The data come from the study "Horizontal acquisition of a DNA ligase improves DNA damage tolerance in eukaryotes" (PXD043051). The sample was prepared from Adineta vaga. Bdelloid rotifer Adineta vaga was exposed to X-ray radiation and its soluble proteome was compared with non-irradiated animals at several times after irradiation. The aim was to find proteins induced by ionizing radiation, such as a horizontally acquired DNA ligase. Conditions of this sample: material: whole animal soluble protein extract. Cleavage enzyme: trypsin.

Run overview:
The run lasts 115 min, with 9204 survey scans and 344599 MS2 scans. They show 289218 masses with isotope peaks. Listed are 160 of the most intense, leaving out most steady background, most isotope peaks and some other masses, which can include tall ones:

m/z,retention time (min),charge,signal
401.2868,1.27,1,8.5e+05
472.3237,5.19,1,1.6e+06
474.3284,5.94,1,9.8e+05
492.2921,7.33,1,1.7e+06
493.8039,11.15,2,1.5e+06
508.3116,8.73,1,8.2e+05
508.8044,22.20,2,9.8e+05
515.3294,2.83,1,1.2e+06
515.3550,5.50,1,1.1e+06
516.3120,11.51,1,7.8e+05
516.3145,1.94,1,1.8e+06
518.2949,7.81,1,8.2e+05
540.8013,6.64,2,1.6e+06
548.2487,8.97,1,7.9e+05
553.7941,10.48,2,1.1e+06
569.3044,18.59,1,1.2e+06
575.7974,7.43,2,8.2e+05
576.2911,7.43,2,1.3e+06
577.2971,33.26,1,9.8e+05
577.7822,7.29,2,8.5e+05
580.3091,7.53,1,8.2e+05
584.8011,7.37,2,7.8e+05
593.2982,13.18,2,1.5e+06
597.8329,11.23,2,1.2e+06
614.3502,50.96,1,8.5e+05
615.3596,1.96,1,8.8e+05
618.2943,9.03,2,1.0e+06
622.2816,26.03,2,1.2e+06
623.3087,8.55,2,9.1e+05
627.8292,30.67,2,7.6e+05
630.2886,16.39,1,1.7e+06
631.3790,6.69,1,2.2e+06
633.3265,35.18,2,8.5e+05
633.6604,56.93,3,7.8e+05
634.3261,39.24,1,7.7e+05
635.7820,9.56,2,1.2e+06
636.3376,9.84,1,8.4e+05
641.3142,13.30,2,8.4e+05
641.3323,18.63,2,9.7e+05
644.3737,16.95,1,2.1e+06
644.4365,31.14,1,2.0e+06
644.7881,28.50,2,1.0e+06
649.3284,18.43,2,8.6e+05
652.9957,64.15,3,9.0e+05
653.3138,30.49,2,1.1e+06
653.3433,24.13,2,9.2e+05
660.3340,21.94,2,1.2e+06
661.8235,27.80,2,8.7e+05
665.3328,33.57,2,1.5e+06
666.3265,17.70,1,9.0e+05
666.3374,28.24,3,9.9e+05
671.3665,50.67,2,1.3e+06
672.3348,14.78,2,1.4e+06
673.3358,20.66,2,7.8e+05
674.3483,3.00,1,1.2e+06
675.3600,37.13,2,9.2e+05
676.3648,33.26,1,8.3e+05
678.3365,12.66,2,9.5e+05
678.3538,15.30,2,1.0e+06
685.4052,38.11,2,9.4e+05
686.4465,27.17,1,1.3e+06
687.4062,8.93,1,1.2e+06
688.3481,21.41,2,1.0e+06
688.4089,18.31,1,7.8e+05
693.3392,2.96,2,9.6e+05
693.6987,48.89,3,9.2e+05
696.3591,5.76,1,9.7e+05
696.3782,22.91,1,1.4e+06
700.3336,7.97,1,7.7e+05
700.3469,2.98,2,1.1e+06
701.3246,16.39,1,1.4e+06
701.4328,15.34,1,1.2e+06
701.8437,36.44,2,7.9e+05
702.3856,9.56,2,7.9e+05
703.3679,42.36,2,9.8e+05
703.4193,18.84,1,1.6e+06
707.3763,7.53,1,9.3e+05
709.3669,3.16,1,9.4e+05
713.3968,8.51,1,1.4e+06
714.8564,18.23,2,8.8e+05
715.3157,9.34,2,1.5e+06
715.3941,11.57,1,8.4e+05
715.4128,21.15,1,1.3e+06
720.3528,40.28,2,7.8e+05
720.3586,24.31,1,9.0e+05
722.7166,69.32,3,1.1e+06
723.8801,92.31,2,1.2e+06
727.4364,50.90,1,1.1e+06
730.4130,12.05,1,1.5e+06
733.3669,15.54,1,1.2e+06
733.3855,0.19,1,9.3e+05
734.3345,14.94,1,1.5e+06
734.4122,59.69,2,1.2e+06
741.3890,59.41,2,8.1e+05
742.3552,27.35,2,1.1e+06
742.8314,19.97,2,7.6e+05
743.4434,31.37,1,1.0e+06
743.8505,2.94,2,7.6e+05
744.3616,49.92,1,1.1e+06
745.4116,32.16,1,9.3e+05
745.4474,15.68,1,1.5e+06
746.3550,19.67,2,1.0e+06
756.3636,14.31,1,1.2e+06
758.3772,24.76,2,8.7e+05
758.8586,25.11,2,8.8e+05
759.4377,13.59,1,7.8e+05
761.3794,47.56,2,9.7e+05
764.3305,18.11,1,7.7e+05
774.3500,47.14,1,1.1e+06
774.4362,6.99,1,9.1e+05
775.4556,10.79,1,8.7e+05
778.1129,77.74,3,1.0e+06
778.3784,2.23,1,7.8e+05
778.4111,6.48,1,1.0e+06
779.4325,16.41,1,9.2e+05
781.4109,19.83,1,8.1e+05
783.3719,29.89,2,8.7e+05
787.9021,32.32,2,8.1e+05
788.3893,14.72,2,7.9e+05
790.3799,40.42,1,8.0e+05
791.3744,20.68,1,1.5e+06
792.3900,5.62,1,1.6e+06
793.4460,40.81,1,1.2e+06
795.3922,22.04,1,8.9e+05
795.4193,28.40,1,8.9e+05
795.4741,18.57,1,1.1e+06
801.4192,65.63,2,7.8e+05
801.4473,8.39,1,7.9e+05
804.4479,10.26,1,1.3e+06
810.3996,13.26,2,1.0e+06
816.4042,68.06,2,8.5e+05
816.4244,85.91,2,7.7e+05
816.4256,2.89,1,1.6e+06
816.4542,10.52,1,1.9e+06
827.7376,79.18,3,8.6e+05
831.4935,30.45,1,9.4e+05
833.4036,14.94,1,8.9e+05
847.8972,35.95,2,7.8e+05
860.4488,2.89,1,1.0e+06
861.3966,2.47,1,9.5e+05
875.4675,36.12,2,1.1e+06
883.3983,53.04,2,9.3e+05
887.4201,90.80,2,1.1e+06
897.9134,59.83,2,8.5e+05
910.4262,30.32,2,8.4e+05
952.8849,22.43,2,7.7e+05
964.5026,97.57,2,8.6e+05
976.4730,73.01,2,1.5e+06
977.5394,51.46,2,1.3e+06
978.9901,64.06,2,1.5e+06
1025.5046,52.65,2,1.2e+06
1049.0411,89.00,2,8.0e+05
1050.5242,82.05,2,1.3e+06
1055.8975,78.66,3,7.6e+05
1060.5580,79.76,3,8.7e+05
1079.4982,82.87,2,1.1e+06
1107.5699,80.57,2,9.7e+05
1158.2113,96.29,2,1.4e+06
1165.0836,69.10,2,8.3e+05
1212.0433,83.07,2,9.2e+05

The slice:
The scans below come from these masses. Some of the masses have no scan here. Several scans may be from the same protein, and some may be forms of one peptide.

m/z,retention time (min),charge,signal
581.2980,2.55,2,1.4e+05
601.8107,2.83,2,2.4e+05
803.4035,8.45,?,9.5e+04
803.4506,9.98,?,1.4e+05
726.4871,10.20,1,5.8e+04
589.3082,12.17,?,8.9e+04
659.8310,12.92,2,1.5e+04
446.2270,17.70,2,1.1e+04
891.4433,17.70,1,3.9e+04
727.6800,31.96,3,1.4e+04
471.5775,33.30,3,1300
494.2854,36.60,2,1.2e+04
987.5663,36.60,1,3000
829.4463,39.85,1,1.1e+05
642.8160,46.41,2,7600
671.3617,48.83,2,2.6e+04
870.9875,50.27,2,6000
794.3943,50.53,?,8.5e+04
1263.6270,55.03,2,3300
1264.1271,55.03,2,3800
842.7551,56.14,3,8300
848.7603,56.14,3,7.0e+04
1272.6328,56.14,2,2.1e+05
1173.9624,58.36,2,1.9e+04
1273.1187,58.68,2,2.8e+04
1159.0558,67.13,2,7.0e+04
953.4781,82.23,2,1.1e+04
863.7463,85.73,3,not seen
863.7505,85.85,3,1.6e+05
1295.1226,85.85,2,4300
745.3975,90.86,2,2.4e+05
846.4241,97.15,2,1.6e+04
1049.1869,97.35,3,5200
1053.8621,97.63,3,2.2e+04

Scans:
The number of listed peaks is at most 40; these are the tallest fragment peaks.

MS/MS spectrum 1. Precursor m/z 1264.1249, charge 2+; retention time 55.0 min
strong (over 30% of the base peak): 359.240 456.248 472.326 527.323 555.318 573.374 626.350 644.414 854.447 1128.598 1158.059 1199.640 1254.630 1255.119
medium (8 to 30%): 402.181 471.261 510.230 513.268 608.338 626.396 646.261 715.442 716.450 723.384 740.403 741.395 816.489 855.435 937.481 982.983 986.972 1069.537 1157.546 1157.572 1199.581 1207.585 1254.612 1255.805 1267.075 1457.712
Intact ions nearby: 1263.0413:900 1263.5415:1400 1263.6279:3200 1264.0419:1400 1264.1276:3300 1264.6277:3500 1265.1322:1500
Candidates: {"LVQDVANNTN(-nh3)EEAGDGTTAATILAR": "about even"}
Marked peaks:
359.240 y3
472.326 y4
573.374 y5
644.414 y6
715.442 y7
816.489 y8
986.972 y20^2
1158.059 y23^2
1207.585 y24^2
456.248 b4
555.318 b5
626.350 b6
740.403 b7
854.447 b8
626.396 y6-H2O
1128.598 y12-H2O
1199.640 y13-H2O
1457.712 y15-H2O
608.338 b6-H2O
723.384 b7-NH3
937.481 b9-H2O
527.323 a5
1255.119 p-H2O^2

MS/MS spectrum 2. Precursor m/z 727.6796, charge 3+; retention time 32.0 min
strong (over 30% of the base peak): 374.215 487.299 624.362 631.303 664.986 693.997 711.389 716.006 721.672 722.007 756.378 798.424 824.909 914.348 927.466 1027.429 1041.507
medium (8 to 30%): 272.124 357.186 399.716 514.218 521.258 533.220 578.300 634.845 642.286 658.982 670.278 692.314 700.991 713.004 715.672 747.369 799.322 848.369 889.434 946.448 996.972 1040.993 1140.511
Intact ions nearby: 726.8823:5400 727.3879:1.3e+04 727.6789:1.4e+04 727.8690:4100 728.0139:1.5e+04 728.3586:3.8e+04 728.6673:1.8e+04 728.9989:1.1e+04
Candidates: {"TSTNEHEDLLNESSHIAQR": "almost certain"}
Marked peaks:
374.215 y3
487.299 y4
624.362 y5
711.389 y6
798.424 y7
399.716 y7^2
927.466 y8
1041.507 y9
521.258 y9^2
756.378 y13^2
824.909 y14^2
889.434 y15^2
946.448 y16^2
631.303 y16^3
996.972 y17^2
664.986 y17^3
693.997 y18^3
533.220 b5
670.278 b6
799.322 b7
914.348 b8
1027.429 b9
514.218 b9^2
1140.511 b10
692.314 b12^2
357.186 y3-NH3
747.369 y13-H2O^2
272.124 b3-H2O
642.286 a6
721.672 p-H2O^3
722.007 p-NH3^3

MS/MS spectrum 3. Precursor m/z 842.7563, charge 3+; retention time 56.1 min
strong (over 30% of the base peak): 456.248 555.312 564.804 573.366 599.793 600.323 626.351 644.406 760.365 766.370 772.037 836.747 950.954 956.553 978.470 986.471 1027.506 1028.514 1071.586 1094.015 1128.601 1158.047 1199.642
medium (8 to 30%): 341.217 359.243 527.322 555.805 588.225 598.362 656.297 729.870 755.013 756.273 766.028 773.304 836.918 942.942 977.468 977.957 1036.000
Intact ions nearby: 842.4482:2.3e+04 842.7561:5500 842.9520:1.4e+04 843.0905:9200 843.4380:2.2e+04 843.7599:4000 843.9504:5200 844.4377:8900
Candidates: {"LVQDVANNTNEEAGDGT(-h2o)TAATILAR": "about even", "LVQDVANNTNEEAGDGTT(-h2o)AATILAR": "about even"}
Marked peaks (best match):
359.243 y3
573.366 y5
644.406 y6
956.553 y10
1071.586 y11
1128.601 y12
564.804 y12^2
1199.642 y13
600.323 y13^2
836.918 y17^2
950.954 y19^2
986.471 y20^2
1036.000 y21^2
772.037 y23^3
341.217 b3
456.248 b4
555.312 b5
626.351 b6
555.805 y12-H2O^2
977.468 y20-H2O^2
977.957 y20-NH3^2
1027.506 y21-NH3^2
527.322 a5
836.747 p-H2O^3

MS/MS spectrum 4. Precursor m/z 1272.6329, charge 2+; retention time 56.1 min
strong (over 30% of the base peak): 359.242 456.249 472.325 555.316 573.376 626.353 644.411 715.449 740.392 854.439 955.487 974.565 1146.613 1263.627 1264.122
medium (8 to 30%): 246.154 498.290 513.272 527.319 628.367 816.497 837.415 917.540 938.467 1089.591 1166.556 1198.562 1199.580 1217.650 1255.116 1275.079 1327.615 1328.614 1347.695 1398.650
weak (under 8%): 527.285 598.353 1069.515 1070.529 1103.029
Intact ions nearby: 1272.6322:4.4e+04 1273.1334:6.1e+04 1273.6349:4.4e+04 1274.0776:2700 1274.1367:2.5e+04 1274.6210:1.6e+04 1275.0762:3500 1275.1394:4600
Candidates: {"LVQDVANNTNEEAGDGTTAATILAR": "almost certain"}
Marked peaks:
246.154 y2
359.242 y3
472.325 y4
573.376 y5
644.411 y6
715.449 y7
816.497 y8
917.540 y9
974.565 y10
1089.591 y11
1146.613 y12
1217.650 y13
1166.556 y23^2
456.249 b4
555.316 b5
626.353 b6
740.392 b7
854.439 b8
955.487 b9
1198.562 b11
1327.615 b12
1398.650 b13
837.415 b8-NH3
938.467 b9-NH3
527.319 a5
598.353 a6
1263.627 p-H2O^2
1264.122 p-NH3^2

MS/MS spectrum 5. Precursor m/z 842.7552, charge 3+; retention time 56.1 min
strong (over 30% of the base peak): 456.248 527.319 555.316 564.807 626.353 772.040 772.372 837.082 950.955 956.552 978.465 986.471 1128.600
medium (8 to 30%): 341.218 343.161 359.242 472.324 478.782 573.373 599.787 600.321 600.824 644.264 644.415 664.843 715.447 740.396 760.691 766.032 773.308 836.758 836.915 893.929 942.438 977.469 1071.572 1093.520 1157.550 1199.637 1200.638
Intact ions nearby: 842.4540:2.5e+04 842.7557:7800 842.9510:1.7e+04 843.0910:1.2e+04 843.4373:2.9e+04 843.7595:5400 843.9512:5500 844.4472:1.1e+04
Candidates: {"LVQDVANNTNEEAGDGT(-h2o)TAATILAR": "about even", "LVQDVANNTNEEAGDGTT(-h2o)AATILAR": "about even"}
Marked peaks (best match):
359.242 y3
472.324 y4
573.373 y5
644.415 y6
715.447 y7
956.552 y10
478.782 y10^2
1071.572 y11
1128.600 y12
564.807 y12^2
1199.637 y13
600.321 y13^2
664.843 y14^2
836.915 y17^2
893.929 y18^2
950.955 y19^2
986.471 y20^2
1093.520 y22^2
1157.550 y23^2
772.040 y23^3
341.218 b3
456.248 b4
555.316 b5
626.353 b6
740.396 b7
942.438 y19-NH3^2
977.469 y20-H2O^2
527.319 a5
836.758 p-H2O^3
837.082 p-NH3^3
343.161 int. VQD
600.824 y13^2+i
772.372 y23^3+i
1200.638 y13+i

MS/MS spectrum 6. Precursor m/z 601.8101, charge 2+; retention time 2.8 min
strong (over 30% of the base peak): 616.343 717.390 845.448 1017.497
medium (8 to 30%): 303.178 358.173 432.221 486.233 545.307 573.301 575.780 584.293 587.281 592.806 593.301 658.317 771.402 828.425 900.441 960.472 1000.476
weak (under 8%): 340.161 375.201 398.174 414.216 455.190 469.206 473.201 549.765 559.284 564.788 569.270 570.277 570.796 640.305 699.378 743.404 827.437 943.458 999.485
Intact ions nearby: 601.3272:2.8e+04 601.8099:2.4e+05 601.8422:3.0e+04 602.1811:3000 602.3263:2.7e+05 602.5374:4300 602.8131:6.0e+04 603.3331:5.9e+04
Candidates: {"GKGE(cam)SAAIEQR": "more likely than not"}
Marked peaks:
303.178 y2
432.221 y3
545.307 y4
616.343 y5
960.472 y8
1017.497 y9
573.301 y10^2
587.281 b6
658.317 b7
771.402 b8
900.441 b9
943.458 y8-NH3
999.485 y9-H2O
1000.476 y9-NH3
564.788 y10-NH3^2
569.270 b6-H2O
640.305 b7-H2O
559.284 a6
743.404 a8
592.806 p-H2O^2
593.301 p-NH3^2

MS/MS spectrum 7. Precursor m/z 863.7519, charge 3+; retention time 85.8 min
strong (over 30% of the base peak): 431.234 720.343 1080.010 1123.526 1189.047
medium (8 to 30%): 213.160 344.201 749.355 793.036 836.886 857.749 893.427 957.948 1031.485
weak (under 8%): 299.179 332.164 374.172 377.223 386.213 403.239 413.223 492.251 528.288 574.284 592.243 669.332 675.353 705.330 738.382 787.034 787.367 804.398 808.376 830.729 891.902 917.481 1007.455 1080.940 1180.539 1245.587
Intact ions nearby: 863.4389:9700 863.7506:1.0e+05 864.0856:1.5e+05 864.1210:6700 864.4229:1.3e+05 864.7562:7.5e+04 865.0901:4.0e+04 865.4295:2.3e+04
Candidates: {"VLMSPFEIGYDAQRDEFVDMVK": "almost certain"}
Marked peaks:
377.223 y3
492.251 y4
738.382 y6
669.332 y11^2
808.376 y13^2
836.886 y14^2
893.427 y15^2
957.948 y16^2
1031.485 y17^2
1080.010 y18^2
1123.526 y19^2
749.355 y19^3
1189.047 y20^2
793.036 y20^3
1245.587 y21^2
830.729 y21^3
213.160 b2
344.201 b3
431.234 b4
528.288 b5
675.353 b6
804.398 b7
917.481 b8
1180.539 y20-NH3^2
413.223 b4-H2O
403.239 a4
857.749 p-H2O^3
332.164 int. LMS
374.172 int. PFE

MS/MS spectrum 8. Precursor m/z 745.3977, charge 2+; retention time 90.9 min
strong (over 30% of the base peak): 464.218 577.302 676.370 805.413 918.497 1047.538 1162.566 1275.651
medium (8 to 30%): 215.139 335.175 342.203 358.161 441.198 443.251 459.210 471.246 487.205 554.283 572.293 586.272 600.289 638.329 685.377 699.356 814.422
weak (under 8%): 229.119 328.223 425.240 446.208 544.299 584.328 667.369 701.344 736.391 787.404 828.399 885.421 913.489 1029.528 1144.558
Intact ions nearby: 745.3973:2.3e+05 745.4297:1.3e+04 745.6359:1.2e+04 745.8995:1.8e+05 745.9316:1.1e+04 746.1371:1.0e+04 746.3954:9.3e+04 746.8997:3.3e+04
Candidates: {"TLIDELEVIEGMK": "almost certain"}
Marked peaks:
335.175 y3
464.218 y4
577.302 y5
676.370 y6
805.413 y7
918.497 y8
1047.538 y9
1162.566 y10
1275.651 y11
638.329 y11^2
215.139 b2
328.223 b3
443.251 b4
572.293 b5
685.377 b6
814.422 b7
913.489 b8
446.208 y4-H2O
787.404 y7-H2O
1029.528 y9-H2O
1144.558 y10-H2O
425.240 b4-H2O
554.283 b5-H2O
667.369 b6-H2O
544.299 a5
736.391 p-H2O^2
229.119 int. ID
342.203 int. LID
358.161 int. IDE
471.246 int. LIDE
487.205 int. DELE

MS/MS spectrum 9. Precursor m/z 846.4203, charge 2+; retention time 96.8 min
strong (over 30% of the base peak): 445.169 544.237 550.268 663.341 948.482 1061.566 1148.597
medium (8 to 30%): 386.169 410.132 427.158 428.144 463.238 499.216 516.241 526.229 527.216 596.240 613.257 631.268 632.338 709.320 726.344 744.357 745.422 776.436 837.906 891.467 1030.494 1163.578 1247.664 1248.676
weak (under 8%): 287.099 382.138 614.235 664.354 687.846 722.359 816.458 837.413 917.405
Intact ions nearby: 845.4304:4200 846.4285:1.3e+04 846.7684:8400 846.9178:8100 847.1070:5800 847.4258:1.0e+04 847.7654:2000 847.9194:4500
Candidates: {"SANGDVSIGDIISNAMK": "almost certain"}
Marked peaks:
463.238 y4
550.268 y5
663.341 y6
776.436 y7
891.467 y8
948.482 y9
1061.566 y10
1148.597 y11
1247.664 y12
445.169 b5
544.237 b6
631.268 b7
744.357 b8
427.158 b5-H2O
428.144 b5-NH3
526.229 b6-H2O
527.216 b6-NH3
613.257 b7-H2O
614.235 b7-NH3
726.344 b8-H2O
516.241 a6
837.413 p-H2O^2
837.906 p-NH3^2
287.099 int. NGD
386.169 int. NGDV
1248.676 y12+i

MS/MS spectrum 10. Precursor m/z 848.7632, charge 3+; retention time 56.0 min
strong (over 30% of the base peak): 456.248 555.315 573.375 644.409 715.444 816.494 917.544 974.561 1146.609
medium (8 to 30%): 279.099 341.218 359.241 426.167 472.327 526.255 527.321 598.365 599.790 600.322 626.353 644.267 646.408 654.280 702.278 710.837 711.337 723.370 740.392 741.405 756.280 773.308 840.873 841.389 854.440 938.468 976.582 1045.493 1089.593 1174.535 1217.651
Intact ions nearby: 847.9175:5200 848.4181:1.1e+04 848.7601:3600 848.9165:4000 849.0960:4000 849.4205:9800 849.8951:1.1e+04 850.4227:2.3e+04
Same neutral mass as scan 4, at another charge and at about the same time. Recurring here: scan 4's y6, y7, y8, y9, y10, y11, y12 and y13.
Candidates: {"LVQDVANNTNEEAGDGTTAATILAR": "almost certain"}
Marked peaks:
359.241 y3
472.327 y4
573.375 y5
644.409 y6
715.444 y7
816.494 y8
917.544 y9
974.561 y10
1089.593 y11
1146.609 y12
1217.651 y13
341.218 b3
456.248 b4
555.315 b5
626.353 b6
740.392 b7
854.440 b8
600.322 y13-H2O^2
723.370 b7-NH3
938.468 b9-NH3
527.321 a5

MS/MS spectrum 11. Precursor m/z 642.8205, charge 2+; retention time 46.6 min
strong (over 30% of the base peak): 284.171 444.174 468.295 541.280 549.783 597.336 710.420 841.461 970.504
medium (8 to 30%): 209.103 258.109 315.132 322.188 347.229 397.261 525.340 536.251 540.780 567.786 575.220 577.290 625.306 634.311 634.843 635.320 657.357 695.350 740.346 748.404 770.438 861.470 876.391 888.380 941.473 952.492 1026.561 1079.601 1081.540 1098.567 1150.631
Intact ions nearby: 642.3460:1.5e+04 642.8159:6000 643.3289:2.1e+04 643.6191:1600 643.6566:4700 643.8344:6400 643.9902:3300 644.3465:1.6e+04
Candidates: {"DAQEMLEALHK": "almost certain"}
Marked peaks:
284.171 y2
397.261 y3
468.295 y4
597.336 y5
710.420 y6
841.461 y7
970.504 y8
1098.567 y9
549.783 y9^2
315.132 b3
444.174 b4
575.220 b5
888.380 b8
952.492 y8-H2O
1081.540 y9-NH3
540.780 y9-H2O^2
541.280 y9-NH3^2
634.311 p-NH3^2
258.109 int. QE
322.188 int. ALH

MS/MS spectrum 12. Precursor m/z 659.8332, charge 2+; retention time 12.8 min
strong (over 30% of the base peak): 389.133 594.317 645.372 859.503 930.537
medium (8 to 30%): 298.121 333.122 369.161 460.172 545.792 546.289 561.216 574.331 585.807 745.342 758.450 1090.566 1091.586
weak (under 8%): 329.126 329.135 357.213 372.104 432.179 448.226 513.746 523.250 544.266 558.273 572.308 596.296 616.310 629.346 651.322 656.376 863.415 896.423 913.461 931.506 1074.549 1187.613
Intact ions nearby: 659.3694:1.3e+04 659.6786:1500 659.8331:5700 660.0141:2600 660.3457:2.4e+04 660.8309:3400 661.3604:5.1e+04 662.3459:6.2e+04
Candidates: {"MPC(cam)ATIAK(cam)NAGK": "more likely than not", "MPC(cam)ATIAKNAGK(cam)": "less likely"}
Marked peaks (best match):
574.331 y5
645.372 y6
758.450 y7
859.503 y8
930.537 y9
1090.566 y10
545.792 y10^2
1187.613 y11
594.317 y11^2
389.133 b3
460.172 b4
561.216 b5
745.342 b7
558.273 b10^2
585.807 y11-NH3^2
513.746 b9-H2O^2
651.322 p-NH3^2
333.122 int. C(cam)AT
357.213 int. ATIA

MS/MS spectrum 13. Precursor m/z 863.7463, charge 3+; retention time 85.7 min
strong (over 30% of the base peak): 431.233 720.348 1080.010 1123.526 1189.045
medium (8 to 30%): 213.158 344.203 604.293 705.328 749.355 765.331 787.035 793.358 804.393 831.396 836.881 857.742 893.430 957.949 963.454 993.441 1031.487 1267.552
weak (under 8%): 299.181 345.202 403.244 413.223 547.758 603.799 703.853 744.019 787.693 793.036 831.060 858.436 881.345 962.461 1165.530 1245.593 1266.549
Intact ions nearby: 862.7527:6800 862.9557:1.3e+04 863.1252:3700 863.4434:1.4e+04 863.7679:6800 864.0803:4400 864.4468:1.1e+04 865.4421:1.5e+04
The same precursor as scan 7 and at about the same time. The peaks in common include that scan's y16^2, y17^2, y18^2, y19^2, y19^3, y20^2, y20^3 and y21^2.
Candidates: {"VLMSPFEIGYDAQRDEFVDMVK": "highly likely"}
Marked peaks:
836.881 y14^2
893.430 y15^2
957.949 y16^2
1031.487 y17^2
1080.010 y18^2
1123.526 y19^2
749.355 y19^3
1189.045 y20^2
793.036 y20^3
1245.593 y21^2
213.158 b2
344.203 b3
431.233 b4
804.393 b7
413.223 b4-H2O
857.742 p-H2O^3
Apparently also in the isolation window: AVSKDEFANMLISWDIDESSAEK, charge 3, m/z 862.40; its peaks: y7 765.331, b9 962.461, y9 993.441, y11 1266.549

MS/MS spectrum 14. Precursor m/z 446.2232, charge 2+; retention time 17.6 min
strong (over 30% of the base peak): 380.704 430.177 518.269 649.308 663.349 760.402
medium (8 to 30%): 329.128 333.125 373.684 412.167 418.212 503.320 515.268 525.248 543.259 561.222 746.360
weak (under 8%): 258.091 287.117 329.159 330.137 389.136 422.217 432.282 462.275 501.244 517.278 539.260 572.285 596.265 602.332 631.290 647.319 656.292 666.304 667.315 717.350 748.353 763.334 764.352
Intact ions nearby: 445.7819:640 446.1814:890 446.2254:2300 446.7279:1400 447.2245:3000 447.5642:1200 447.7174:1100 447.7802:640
Candidates: {"MPC(cam)ATIAK": "highly likely"}
Marked peaks:
432.282 y4
503.320 y5
663.349 y6
760.402 y7
380.704 y7^2
389.136 b3
561.222 b5
656.292 b6-H2O
329.128 int. PC(cam)A
333.125 int. C(cam)AT
430.177 int. PC(cam)AT
543.259 int. PC(cam)ATI

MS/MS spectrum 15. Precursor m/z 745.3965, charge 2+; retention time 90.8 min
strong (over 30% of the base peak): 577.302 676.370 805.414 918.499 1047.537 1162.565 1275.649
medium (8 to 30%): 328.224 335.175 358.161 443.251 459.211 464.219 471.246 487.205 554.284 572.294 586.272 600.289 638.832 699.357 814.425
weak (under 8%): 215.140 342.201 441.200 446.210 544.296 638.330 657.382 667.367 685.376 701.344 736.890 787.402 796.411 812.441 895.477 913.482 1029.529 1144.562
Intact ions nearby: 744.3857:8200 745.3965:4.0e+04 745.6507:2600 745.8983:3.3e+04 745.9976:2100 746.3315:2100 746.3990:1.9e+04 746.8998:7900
Same precursor as scan 8 and at about the same time. The peaks in common include scan 8's y5, y6, y7, y8, y9, y10, y11 and y11^2.
Candidates: {"TLIDELEVIEGMK": "almost certain"}
Marked peaks:
335.175 y3
464.219 y4
577.302 y5
676.370 y6
805.414 y7
918.499 y8
1047.537 y9
1162.565 y10
1275.649 y11
638.330 y11^2
215.140 b2
328.224 b3
443.251 b4
572.294 b5
685.376 b6
814.425 b7
913.482 b8
446.210 y4-H2O
787.402 y7-H2O
1029.529 y9-H2O
1144.562 y10-H2O
554.284 b5-H2O
667.367 b6-H2O
796.411 b7-H2O
895.477 b8-H2O
544.296 a5
657.382 a6
736.890 p-NH3^2
342.201 int. LID
358.161 int. IDE
471.246 int. LIDE
487.205 int. DELE
638.832 y11^2+i

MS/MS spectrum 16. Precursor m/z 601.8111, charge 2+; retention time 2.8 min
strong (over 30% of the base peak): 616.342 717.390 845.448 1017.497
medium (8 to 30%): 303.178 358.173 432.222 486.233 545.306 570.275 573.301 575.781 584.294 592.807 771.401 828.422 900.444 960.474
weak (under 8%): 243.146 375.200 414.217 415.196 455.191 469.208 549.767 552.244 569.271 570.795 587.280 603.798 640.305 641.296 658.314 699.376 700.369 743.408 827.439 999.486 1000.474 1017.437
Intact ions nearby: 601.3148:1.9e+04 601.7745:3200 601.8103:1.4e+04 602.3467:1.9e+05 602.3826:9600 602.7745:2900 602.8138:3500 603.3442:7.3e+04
Candidates: {"GKGE(cam)SAAIEQR": "more likely than not"}
Marked peaks:
303.178 y2
432.222 y3
545.306 y4
616.342 y5
960.474 y8
1017.497 y9
573.301 y10^2
243.146 b3
587.280 b6
658.314 b7
771.401 b8
900.444 b9
415.196 y3-NH3
999.486 y9-H2O
1000.474 y9-NH3
569.271 b6-H2O
640.305 b7-H2O
641.296 b7-NH3
743.408 a8
592.807 p-H2O^2

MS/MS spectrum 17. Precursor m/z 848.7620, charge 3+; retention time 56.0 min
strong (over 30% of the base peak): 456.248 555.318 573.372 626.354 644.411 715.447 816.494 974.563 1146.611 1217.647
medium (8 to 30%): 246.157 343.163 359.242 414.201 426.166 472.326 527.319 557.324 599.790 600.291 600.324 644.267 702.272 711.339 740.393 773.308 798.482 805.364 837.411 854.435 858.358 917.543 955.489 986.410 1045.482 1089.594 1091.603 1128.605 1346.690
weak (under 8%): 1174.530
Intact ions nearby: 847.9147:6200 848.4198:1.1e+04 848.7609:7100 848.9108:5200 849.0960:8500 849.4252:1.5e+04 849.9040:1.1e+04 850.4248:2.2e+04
Same precursor as scan 10 and at about the same time. Shared peaks include scan 10's y6, y7, y8, y9, y10, y11, y12 and y13.
Candidates: {"LVQDVANNTNEEAGDGTTAATILAR": "almost certain"}
Marked peaks:
246.157 y2
359.242 y3
472.326 y4
573.372 y5
644.411 y6
715.447 y7
816.494 y8
917.543 y9
974.563 y10
1089.594 y11
1146.611 y12
1217.647 y13
1346.690 y14
456.248 b4
555.318 b5
626.354 b6
740.393 b7
854.435 b8
955.489 b9
798.482 y8-H2O
1128.605 y12-H2O
600.324 y13-H2O^2
837.411 b8-NH3
527.319 a5
343.163 int. VQD
414.201 int. QDVA

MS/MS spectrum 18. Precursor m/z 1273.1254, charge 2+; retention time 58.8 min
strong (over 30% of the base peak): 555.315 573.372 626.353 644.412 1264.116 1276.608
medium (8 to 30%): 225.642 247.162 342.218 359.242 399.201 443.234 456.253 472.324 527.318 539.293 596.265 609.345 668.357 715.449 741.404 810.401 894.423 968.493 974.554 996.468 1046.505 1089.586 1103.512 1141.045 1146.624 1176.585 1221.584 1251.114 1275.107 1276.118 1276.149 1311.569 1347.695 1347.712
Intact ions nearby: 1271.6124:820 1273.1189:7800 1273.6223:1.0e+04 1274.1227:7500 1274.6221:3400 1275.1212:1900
Candidates: {"LVQDVANNTN(deam)EEAGDGTTAATILAR": "less likely", "LVQDVANN(deam)TNEEAGDGTTAATILAR": "less likely", "LVQDVAN(deam)NTNEEAGDGTTAATILAR": "less likely", "LVQDVANNTNEEAGDGTTAATILAR selected as M+1": "less likely"}
Marked peaks (best match):
359.242 y3
472.324 y4
573.372 y5
644.412 y6
715.449 y7
974.554 y10
1089.586 y11
1146.624 y12
456.253 b4
555.315 b5
626.353 b6
342.218 y3-NH3
894.423 y18-H2O^2
1311.569 b12-NH3
527.318 a5
1264.116 p-H2O^2
399.201 int. VANN

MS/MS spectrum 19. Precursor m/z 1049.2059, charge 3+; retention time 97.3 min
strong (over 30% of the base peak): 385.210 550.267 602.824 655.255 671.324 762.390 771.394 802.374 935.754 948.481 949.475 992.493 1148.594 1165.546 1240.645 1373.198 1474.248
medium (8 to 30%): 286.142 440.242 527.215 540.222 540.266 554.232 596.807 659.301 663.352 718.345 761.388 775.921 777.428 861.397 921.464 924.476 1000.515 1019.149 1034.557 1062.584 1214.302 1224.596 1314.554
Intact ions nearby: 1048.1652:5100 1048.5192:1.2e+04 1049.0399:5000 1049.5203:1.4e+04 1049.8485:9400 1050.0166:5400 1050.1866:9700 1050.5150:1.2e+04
Relative to scan 9, the neutral mass is about 1453.77 Da heavier. Shared peaks include that scan's y5, y6, y9 and y11.
Candidates: {"TVTTPEEIAQVATISANGDVSIGDIISNAMK": "about even"}
Marked peaks:
550.267 y5
663.352 y6
948.481 y9
1148.594 y11
1240.645 b12
385.210 b4-H2O
924.476 b9-H2O
286.142 int. IGD
540.266 int. PEEIA

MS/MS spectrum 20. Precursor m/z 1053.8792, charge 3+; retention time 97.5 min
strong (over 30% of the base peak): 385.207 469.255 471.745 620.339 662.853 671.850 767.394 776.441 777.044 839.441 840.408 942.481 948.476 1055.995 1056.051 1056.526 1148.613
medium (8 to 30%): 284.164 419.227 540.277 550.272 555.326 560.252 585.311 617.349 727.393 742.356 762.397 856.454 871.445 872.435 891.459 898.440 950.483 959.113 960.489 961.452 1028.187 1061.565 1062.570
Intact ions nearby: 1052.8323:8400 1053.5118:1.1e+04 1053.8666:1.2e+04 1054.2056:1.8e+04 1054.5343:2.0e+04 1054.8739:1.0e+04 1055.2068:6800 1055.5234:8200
Candidates: unassigned

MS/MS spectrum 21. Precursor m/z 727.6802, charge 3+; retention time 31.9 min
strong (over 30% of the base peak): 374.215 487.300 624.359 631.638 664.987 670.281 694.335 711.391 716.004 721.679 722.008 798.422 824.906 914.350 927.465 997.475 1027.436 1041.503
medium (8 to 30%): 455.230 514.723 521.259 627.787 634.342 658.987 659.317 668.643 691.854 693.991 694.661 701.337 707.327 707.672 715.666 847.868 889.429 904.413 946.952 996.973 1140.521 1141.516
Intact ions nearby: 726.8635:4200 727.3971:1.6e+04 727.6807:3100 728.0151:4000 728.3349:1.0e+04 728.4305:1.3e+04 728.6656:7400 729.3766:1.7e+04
Same precursor as scan 2 and at about the same time. The peaks in common include scan 2's y8, y9, y9^2, y14^2, y15^2, y17^2, y17^3 and y18^3.
Candidates: {"TSTNEHEDLLNESSHIAQR": "almost certain"}
Marked peaks:
374.215 y3
487.300 y4
624.359 y5
711.391 y6
798.422 y7
927.465 y8
1041.503 y9
521.259 y9^2
634.342 y11^2
691.854 y12^2
824.906 y14^2
889.429 y15^2
996.973 y17^2
664.987 y17^3
693.991 y18^3
670.281 b6
914.350 b8
1027.436 b9
1140.521 b10
627.787 b11^2
847.868 b15^2
904.413 b16^2
455.230 y8-H2O^2
721.679 p-H2O^3
722.008 p-NH3^3
997.475 y17^2+i
1141.516 b10+i

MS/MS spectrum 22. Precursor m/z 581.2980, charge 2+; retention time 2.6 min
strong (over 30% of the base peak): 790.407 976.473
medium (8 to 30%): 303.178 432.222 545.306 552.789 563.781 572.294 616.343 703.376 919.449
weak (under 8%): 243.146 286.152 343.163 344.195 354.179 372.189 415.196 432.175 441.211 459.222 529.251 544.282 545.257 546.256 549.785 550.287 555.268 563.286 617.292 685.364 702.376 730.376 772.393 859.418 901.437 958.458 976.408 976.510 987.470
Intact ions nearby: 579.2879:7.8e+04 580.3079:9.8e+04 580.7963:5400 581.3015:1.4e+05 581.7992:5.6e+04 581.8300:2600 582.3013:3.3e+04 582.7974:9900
Candidates: {"GKGESSAIEQR": "almost certain"}
Marked peaks:
303.178 y2
432.222 y3
545.306 y4
616.343 y5
703.376 y6
790.407 y7
919.449 y8
976.473 y9
552.789 y10^2
243.146 b3
372.189 b4
459.222 b5
546.256 b6
617.292 b7
730.376 b8
859.418 b9
987.470 b10
286.152 y2-NH3
415.196 y3-NH3
685.364 y6-H2O
772.393 y7-H2O
901.437 y8-H2O
958.458 y9-H2O
354.179 b4-H2O
441.211 b5-H2O
344.195 a4
702.376 a8
572.294 p-H2O^2

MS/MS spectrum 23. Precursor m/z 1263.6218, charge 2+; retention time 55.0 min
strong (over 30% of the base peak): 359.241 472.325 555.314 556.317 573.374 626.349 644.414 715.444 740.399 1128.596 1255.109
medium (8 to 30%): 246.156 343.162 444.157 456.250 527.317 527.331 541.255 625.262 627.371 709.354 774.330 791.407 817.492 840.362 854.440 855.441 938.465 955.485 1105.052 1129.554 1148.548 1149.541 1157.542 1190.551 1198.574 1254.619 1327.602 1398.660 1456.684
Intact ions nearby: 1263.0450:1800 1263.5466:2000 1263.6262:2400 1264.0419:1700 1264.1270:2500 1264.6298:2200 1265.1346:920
Candidates: {"LVQDVANNTNEEAGDGT(-h2o)TAATILAR": "less likely", "LVQDVANNTNEEAGDGTT(-h2o)AATILAR": "less likely", "LVQDVANNTNEEAGD(-h2o)GTTAATILAR": "less likely"}
Marked peaks (best match):
246.156 y2
359.241 y3
472.325 y4
573.374 y5
644.414 y6
715.444 y7
1128.596 y12
1157.542 y23^2
456.250 b4
555.314 b5
626.349 b6
740.399 b7
854.440 b8
955.485 b9
1198.574 b11
1327.602 b12
1398.660 b13
627.371 y6-NH3
1148.548 y23-H2O^2
938.465 b9-NH3
527.317 a5
1254.619 p-H2O^2
1255.109 p-NH3^2
343.162 int. VQD
855.441 b8+i

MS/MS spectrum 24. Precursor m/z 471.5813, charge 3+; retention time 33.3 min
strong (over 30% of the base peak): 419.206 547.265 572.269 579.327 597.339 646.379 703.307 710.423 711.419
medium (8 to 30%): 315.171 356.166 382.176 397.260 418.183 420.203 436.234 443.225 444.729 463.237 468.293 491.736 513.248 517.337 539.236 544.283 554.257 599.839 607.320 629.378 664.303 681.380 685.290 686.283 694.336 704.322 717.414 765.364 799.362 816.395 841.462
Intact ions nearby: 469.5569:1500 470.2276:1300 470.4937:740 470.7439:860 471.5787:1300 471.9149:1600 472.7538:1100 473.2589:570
Against scan 11, this peptide measures about 128.10 Da heavier. Recurring here: scan 11's y3, y4, y5, y6 and y7. Shifted by that mass: scan 11's b3 to 443.225 (b4 here), b4 to 572.269 (b5 here), b5 to 703.307 (b6 here).
Candidates: {"KDAQEMLEALHK": "almost certain"}
Marked peaks:
397.260 y3
468.293 y4
597.339 y5
710.423 y6
841.462 y7
315.171 b3
443.225 b4
572.269 b5
703.307 b6
816.395 b7
579.327 y5-H2O
554.257 b5-H2O
685.290 b6-H2O
686.283 b6-NH3
799.362 b7-NH3

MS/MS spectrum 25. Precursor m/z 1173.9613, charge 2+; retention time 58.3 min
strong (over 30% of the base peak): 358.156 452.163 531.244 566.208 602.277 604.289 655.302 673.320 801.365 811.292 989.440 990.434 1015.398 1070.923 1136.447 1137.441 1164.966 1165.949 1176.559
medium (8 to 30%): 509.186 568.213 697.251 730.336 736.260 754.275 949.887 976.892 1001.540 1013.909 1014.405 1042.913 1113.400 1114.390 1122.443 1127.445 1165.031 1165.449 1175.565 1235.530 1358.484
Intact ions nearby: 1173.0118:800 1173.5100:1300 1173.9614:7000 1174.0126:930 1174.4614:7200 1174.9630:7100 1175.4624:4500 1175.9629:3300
Candidates: {"SEKDAGAAAGMGGMGGGMGGMGGMGGMG": "almost certain"}
Marked peaks:
452.163 y5
509.186 y6
566.208 y7
697.251 y8
754.275 y9
811.292 y10
1113.400 y14
1358.484 y17
531.244 b5
730.336 b8
989.440 b11
1013.909 b24^2
1070.923 b26^2
1136.447 b27^2
1127.445 b27-H2O^2
1164.966 p-H2O^2
1165.449 p-NH3^2
990.434 b11+i
1014.405 b24^2+i

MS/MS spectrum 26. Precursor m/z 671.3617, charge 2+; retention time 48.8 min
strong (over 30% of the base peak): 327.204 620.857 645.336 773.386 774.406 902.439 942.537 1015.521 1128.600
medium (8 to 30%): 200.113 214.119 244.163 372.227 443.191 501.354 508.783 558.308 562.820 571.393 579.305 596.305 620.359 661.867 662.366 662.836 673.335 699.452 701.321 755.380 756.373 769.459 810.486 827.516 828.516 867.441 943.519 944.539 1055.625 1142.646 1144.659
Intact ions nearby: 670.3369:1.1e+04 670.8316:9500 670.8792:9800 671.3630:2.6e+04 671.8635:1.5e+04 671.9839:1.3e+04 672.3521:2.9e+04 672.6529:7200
Candidates: {"NVILEQSWGAPK": "almost certain"}
Marked peaks:
244.163 y2
372.227 y4
558.308 y5
645.336 y6
773.386 y7
902.439 y8
1015.521 y9
1128.600 y10
214.119 b2
327.204 b3
755.380 y7-H2O
756.373 y7-NH3
662.366 p-H2O^2
662.836 p-NH3^2
Apparently also in the isolation window: TPSLDQQAIIVR, charge 2, m/z 670.88; its peaks: y5 571.393, y6 699.452, y7 827.516, y8 942.537, y9 1055.625, y10 1142.646

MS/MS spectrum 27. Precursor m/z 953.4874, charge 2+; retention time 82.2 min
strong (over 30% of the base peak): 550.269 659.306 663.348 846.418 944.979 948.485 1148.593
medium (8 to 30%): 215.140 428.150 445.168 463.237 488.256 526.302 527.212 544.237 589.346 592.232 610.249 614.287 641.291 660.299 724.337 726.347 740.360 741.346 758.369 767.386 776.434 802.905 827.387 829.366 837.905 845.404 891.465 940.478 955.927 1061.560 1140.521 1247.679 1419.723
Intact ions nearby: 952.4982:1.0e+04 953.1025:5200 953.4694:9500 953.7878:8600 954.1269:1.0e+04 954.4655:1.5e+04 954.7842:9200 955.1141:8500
Against scan 9, the neutral mass is about 214.13 Da heavier. Recurring here: scan 9's y5, y6, y7, y8, y9, y10, y11 and y12. Moved by the same mass: that scan's b5 to 659.306 (b7 here), b6 to 758.369 (b8 here), b7 to 845.404 (b9 here).
Candidates: {"TISANGDVSIGDIISNAMK": "almost certain"}
Marked peaks:
463.237 y4
550.269 y5
663.348 y6
776.434 y7
891.465 y8
948.485 y9
1061.560 y10
1148.593 y11
1247.679 y12
1419.723 y14
767.386 y15^2
802.905 y16^2
846.418 y17^2
215.140 b2
659.306 b7
758.369 b8
845.404 b9
837.905 y17-NH3^2
641.291 b7-H2O
740.360 b8-H2O
741.346 b8-NH3
827.387 b9-H2O
940.478 b10-H2O
944.979 p-NH3^2

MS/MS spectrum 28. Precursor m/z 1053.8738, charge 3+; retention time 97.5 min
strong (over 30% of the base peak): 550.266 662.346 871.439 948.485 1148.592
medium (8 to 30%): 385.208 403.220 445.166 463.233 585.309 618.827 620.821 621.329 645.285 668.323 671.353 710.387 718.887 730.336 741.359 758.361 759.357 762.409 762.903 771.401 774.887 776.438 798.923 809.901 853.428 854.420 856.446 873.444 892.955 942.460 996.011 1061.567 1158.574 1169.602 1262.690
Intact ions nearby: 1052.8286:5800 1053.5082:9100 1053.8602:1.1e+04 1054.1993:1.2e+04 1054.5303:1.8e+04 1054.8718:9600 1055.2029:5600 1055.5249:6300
Candidates: not identified

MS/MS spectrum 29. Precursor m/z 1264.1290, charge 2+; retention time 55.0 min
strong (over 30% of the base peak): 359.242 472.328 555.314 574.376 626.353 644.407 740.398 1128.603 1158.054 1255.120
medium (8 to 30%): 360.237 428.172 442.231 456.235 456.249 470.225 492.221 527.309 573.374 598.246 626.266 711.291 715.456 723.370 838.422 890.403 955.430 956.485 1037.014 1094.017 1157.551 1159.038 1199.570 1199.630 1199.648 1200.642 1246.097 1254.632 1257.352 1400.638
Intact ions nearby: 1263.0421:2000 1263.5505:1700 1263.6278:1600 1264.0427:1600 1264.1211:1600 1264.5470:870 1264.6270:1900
Candidates: not identified

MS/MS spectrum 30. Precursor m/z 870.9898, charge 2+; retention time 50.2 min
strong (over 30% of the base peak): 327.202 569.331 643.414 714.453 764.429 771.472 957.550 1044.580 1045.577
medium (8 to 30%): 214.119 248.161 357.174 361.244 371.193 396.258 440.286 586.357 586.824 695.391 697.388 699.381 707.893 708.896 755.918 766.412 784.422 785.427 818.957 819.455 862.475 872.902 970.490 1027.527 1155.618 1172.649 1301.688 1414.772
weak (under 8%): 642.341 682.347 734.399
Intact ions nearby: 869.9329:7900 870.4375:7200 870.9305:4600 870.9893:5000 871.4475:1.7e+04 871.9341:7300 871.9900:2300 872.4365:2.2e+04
Compared with scan 26, the neutral mass is about 399.26 Da heavier. Recurring here: that scan's b2 and b3. Moved by the same mass: that scan's y2 to 643.414 (y5 here), y4 to 771.472 (y7 here), y5 to 957.550 (y8 here), y6 to 1044.580 (y9 here), y7 to 1172.649 (y10 here).
Candidates: {"NVILEQSWGAPK(cam)ITK": "more likely than not"}
Marked peaks:
248.161 y2
361.244 y3
643.414 y5
714.453 y6
771.472 y7
957.550 y8
1044.580 y9
1172.649 y10
586.824 y10^2
1301.688 y11
1414.772 y12
707.893 y12^2
764.429 y13^2
214.119 b2
327.202 b3
440.286 b4
569.331 b5
697.388 b6
784.422 b7
970.490 b8
1027.527 b9
1155.618 y10-NH3
642.341 y11-H2O^2
699.381 y12-NH3^2
755.918 y13-NH3^2
766.412 b7-H2O
682.347 b12-NH3^2
862.475 p-NH3^2
371.193 int. LEQ
396.258 int. PK(cam)I
785.427 b7+i
1045.577 y9+i

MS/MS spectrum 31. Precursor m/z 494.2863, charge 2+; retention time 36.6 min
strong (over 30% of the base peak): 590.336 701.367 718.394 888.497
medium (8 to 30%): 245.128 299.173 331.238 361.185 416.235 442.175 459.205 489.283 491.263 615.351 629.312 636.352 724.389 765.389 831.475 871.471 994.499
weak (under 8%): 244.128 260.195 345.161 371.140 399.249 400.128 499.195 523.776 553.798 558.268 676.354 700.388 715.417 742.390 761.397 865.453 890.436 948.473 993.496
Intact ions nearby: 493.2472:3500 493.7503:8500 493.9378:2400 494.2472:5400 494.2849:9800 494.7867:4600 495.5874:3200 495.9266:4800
Candidates: {"VGLQVC(cam)AIK": "almost certain"}
Marked peaks:
260.195 y2
331.238 y3
491.263 y4
590.336 y5
718.394 y6
831.475 y7
416.235 y7^2
888.497 y8
701.367 y6-NH3
871.471 y8-NH3
299.173 int. GLQ
345.161 int. C(cam)AI
459.205 int. QVC(cam)A
Apparently also in the isolation window: KPFIEVEFKGER, charge 3, m/z 493.60; its peaks: y3 361.185, b5 615.351, y6 765.389, y8 993.496

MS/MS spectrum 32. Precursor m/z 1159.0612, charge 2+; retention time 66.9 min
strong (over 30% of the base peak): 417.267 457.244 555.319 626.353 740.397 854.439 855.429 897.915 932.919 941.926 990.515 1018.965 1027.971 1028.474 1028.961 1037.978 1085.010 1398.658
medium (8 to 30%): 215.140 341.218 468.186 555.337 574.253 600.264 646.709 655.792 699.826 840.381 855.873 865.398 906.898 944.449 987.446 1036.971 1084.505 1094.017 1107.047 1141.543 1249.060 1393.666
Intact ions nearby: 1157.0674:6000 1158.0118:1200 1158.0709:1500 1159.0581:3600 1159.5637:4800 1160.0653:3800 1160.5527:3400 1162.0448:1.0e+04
Compared with scan 4, the neutral mass is about 227.14 Da lighter. The peaks in common include scan 4's b5, b6, b7, b8 and b13. Shifted by that mass: that scan's y6 to 417.267 (y4 here), y13 to 990.515 (y11 here).
Candidates: {"LVQDVANNTNEEAGDGTTAATIL": "highly likely"}
Marked peaks:
417.267 y4
990.515 y11
341.218 b3
555.319 b5
626.353 b6
740.397 b7
854.439 b8
1398.658 b13

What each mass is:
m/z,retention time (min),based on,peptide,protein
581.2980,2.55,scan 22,GKGESSAIEQR,a variant or close relative of Heat shock protein 60 (A0A814CMJ6)
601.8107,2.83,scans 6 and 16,GKGE(cam)SAAIEQR (uncertain),"a variant or close relative of Heat shock protein 60 (A0A814CMJ6), if the peptide is right"
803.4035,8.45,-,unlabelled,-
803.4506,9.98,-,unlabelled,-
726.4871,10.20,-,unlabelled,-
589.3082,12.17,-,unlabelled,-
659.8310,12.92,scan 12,MPC(cam)ATIAK(cam)NAGK (uncertain),"a variant or close relative of Heat shock protein 60 (A0A814CMJ6), if the peptide is right"
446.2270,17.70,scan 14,MPC(cam)ATIAK,a variant or close relative of Heat shock protein 60 (A0A814CMJ6)
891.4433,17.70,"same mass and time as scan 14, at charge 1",MPC(cam)ATIAK,a variant or close relative of Heat shock protein 60 (A0A814CMJ6)
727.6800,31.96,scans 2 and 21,TSTNEHEDLLNESSHIAQR,dynamin GTPase (A0A814FZB4)
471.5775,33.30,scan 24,KDAQEMLEALHK,dynamin GTPase (A0A814FZB4)
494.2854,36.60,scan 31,VGLQVC(cam)AIK,a variant or close relative of Heat shock protein 60 (A0A814CMJ6)
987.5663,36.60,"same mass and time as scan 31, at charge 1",VGLQVC(cam)AIK,a variant or close relative of Heat shock protein 60 (A0A814CMJ6)
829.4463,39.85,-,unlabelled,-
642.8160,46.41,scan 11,DAQEMLEALHK,dynamin GTPase (A0A814FZB4)
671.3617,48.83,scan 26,NVILEQSWGAPK,Heat shock protein 60 (A0A814CMJ6)
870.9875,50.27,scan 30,NVILEQSWGAPK(cam)ITK (uncertain),"Heat shock protein 60 (A0A814CMJ6), if the peptide is right"
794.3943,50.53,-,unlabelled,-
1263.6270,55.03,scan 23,LVQDVANNTNEEAGDGT(-h2o)TAATILAR (site uncertain),a variant or close relative of Heat shock protein 60 (A0A814CMJ6)
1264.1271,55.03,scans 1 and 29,LVQDVANNTN(-nh3)EEAGDGTTAATILAR (only a guess),"a variant or close relative of Heat shock protein 60 (A0A814CMJ6), if the peptide is right"
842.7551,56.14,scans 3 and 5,LVQDVANNTNEEAGDGT(-h2o)TAATILAR (site uncertain),a variant or close relative of Heat shock protein 60 (A0A814CMJ6)
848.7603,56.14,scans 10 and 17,LVQDVANNTNEEAGDGTTAATILAR,a variant or close relative of Heat shock protein 60 (A0A814CMJ6)
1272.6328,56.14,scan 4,LVQDVANNTNEEAGDGTTAATILAR,a variant or close relative of Heat shock protein 60 (A0A814CMJ6)
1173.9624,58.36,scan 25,SEKDAGAAAGMGGMGGGMGGMGGMGGMG,a variant or close relative of Heat shock protein 60 (A0A814CMJ6)
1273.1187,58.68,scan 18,LVQDVANNTN(deam)EEAGDGTTAATILAR (only a guess),"a variant or close relative of Heat shock protein 60 (A0A814CMJ6), if the peptide is right"
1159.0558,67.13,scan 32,LVQDVANNTNEEAGDGTTAATIL,a variant or close relative of Heat shock protein 60 (A0A814CMJ6)
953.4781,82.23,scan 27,TISANGDVSIGDIISNAMK,Heat shock protein 60 (A0A814CMJ6)
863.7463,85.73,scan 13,VLMSPFEIGYDAQRDEFVDMVK,a variant or close relative of Heat shock protein 60 (A0A814CMJ6)
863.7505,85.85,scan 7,VLMSPFEIGYDAQRDEFVDMVK,a variant or close relative of Heat shock protein 60 (A0A814CMJ6)
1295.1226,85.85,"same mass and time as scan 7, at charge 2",VLMSPFEIGYDAQRDEFVDMVK,a variant or close relative of Heat shock protein 60 (A0A814CMJ6)
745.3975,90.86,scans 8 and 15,TLIDELEVIEGMK,a variant or close relative of Heat shock protein 60 (A0A814CMJ6)
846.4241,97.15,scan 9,SANGDVSIGDIISNAMK,Heat shock protein 60 (A0A814CMJ6)
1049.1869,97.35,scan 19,TVTTPEEIAQVATISANGDVSIGDIISNAMK (uncertain),"Heat shock protein 60 (A0A814CMJ6), if the peptide is right"
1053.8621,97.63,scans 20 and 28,unlabelled,-

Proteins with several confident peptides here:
- Scans 2, 11, 21 and 24: 3 peptides of dynamin GTPase (EDS130_LOCUS14414, A0A814FZB4, Adineta ricciae). These scans cover residues 640-658 and 660-671 of its 685 residues.
- Scans 3, 4, 5, 7, 8, 9, 10, 13, 14, 15, 17, 22, 23, 25, 26, 27, 31 and 32: 11 peptides of Heat shock protein 60 (EDS130_LOCUS11884, A0A814CMJ6, Adineta ricciae) or of its close relatives. Scans 1, 6, 12, 16, 18, 19 and 30 may belong here too.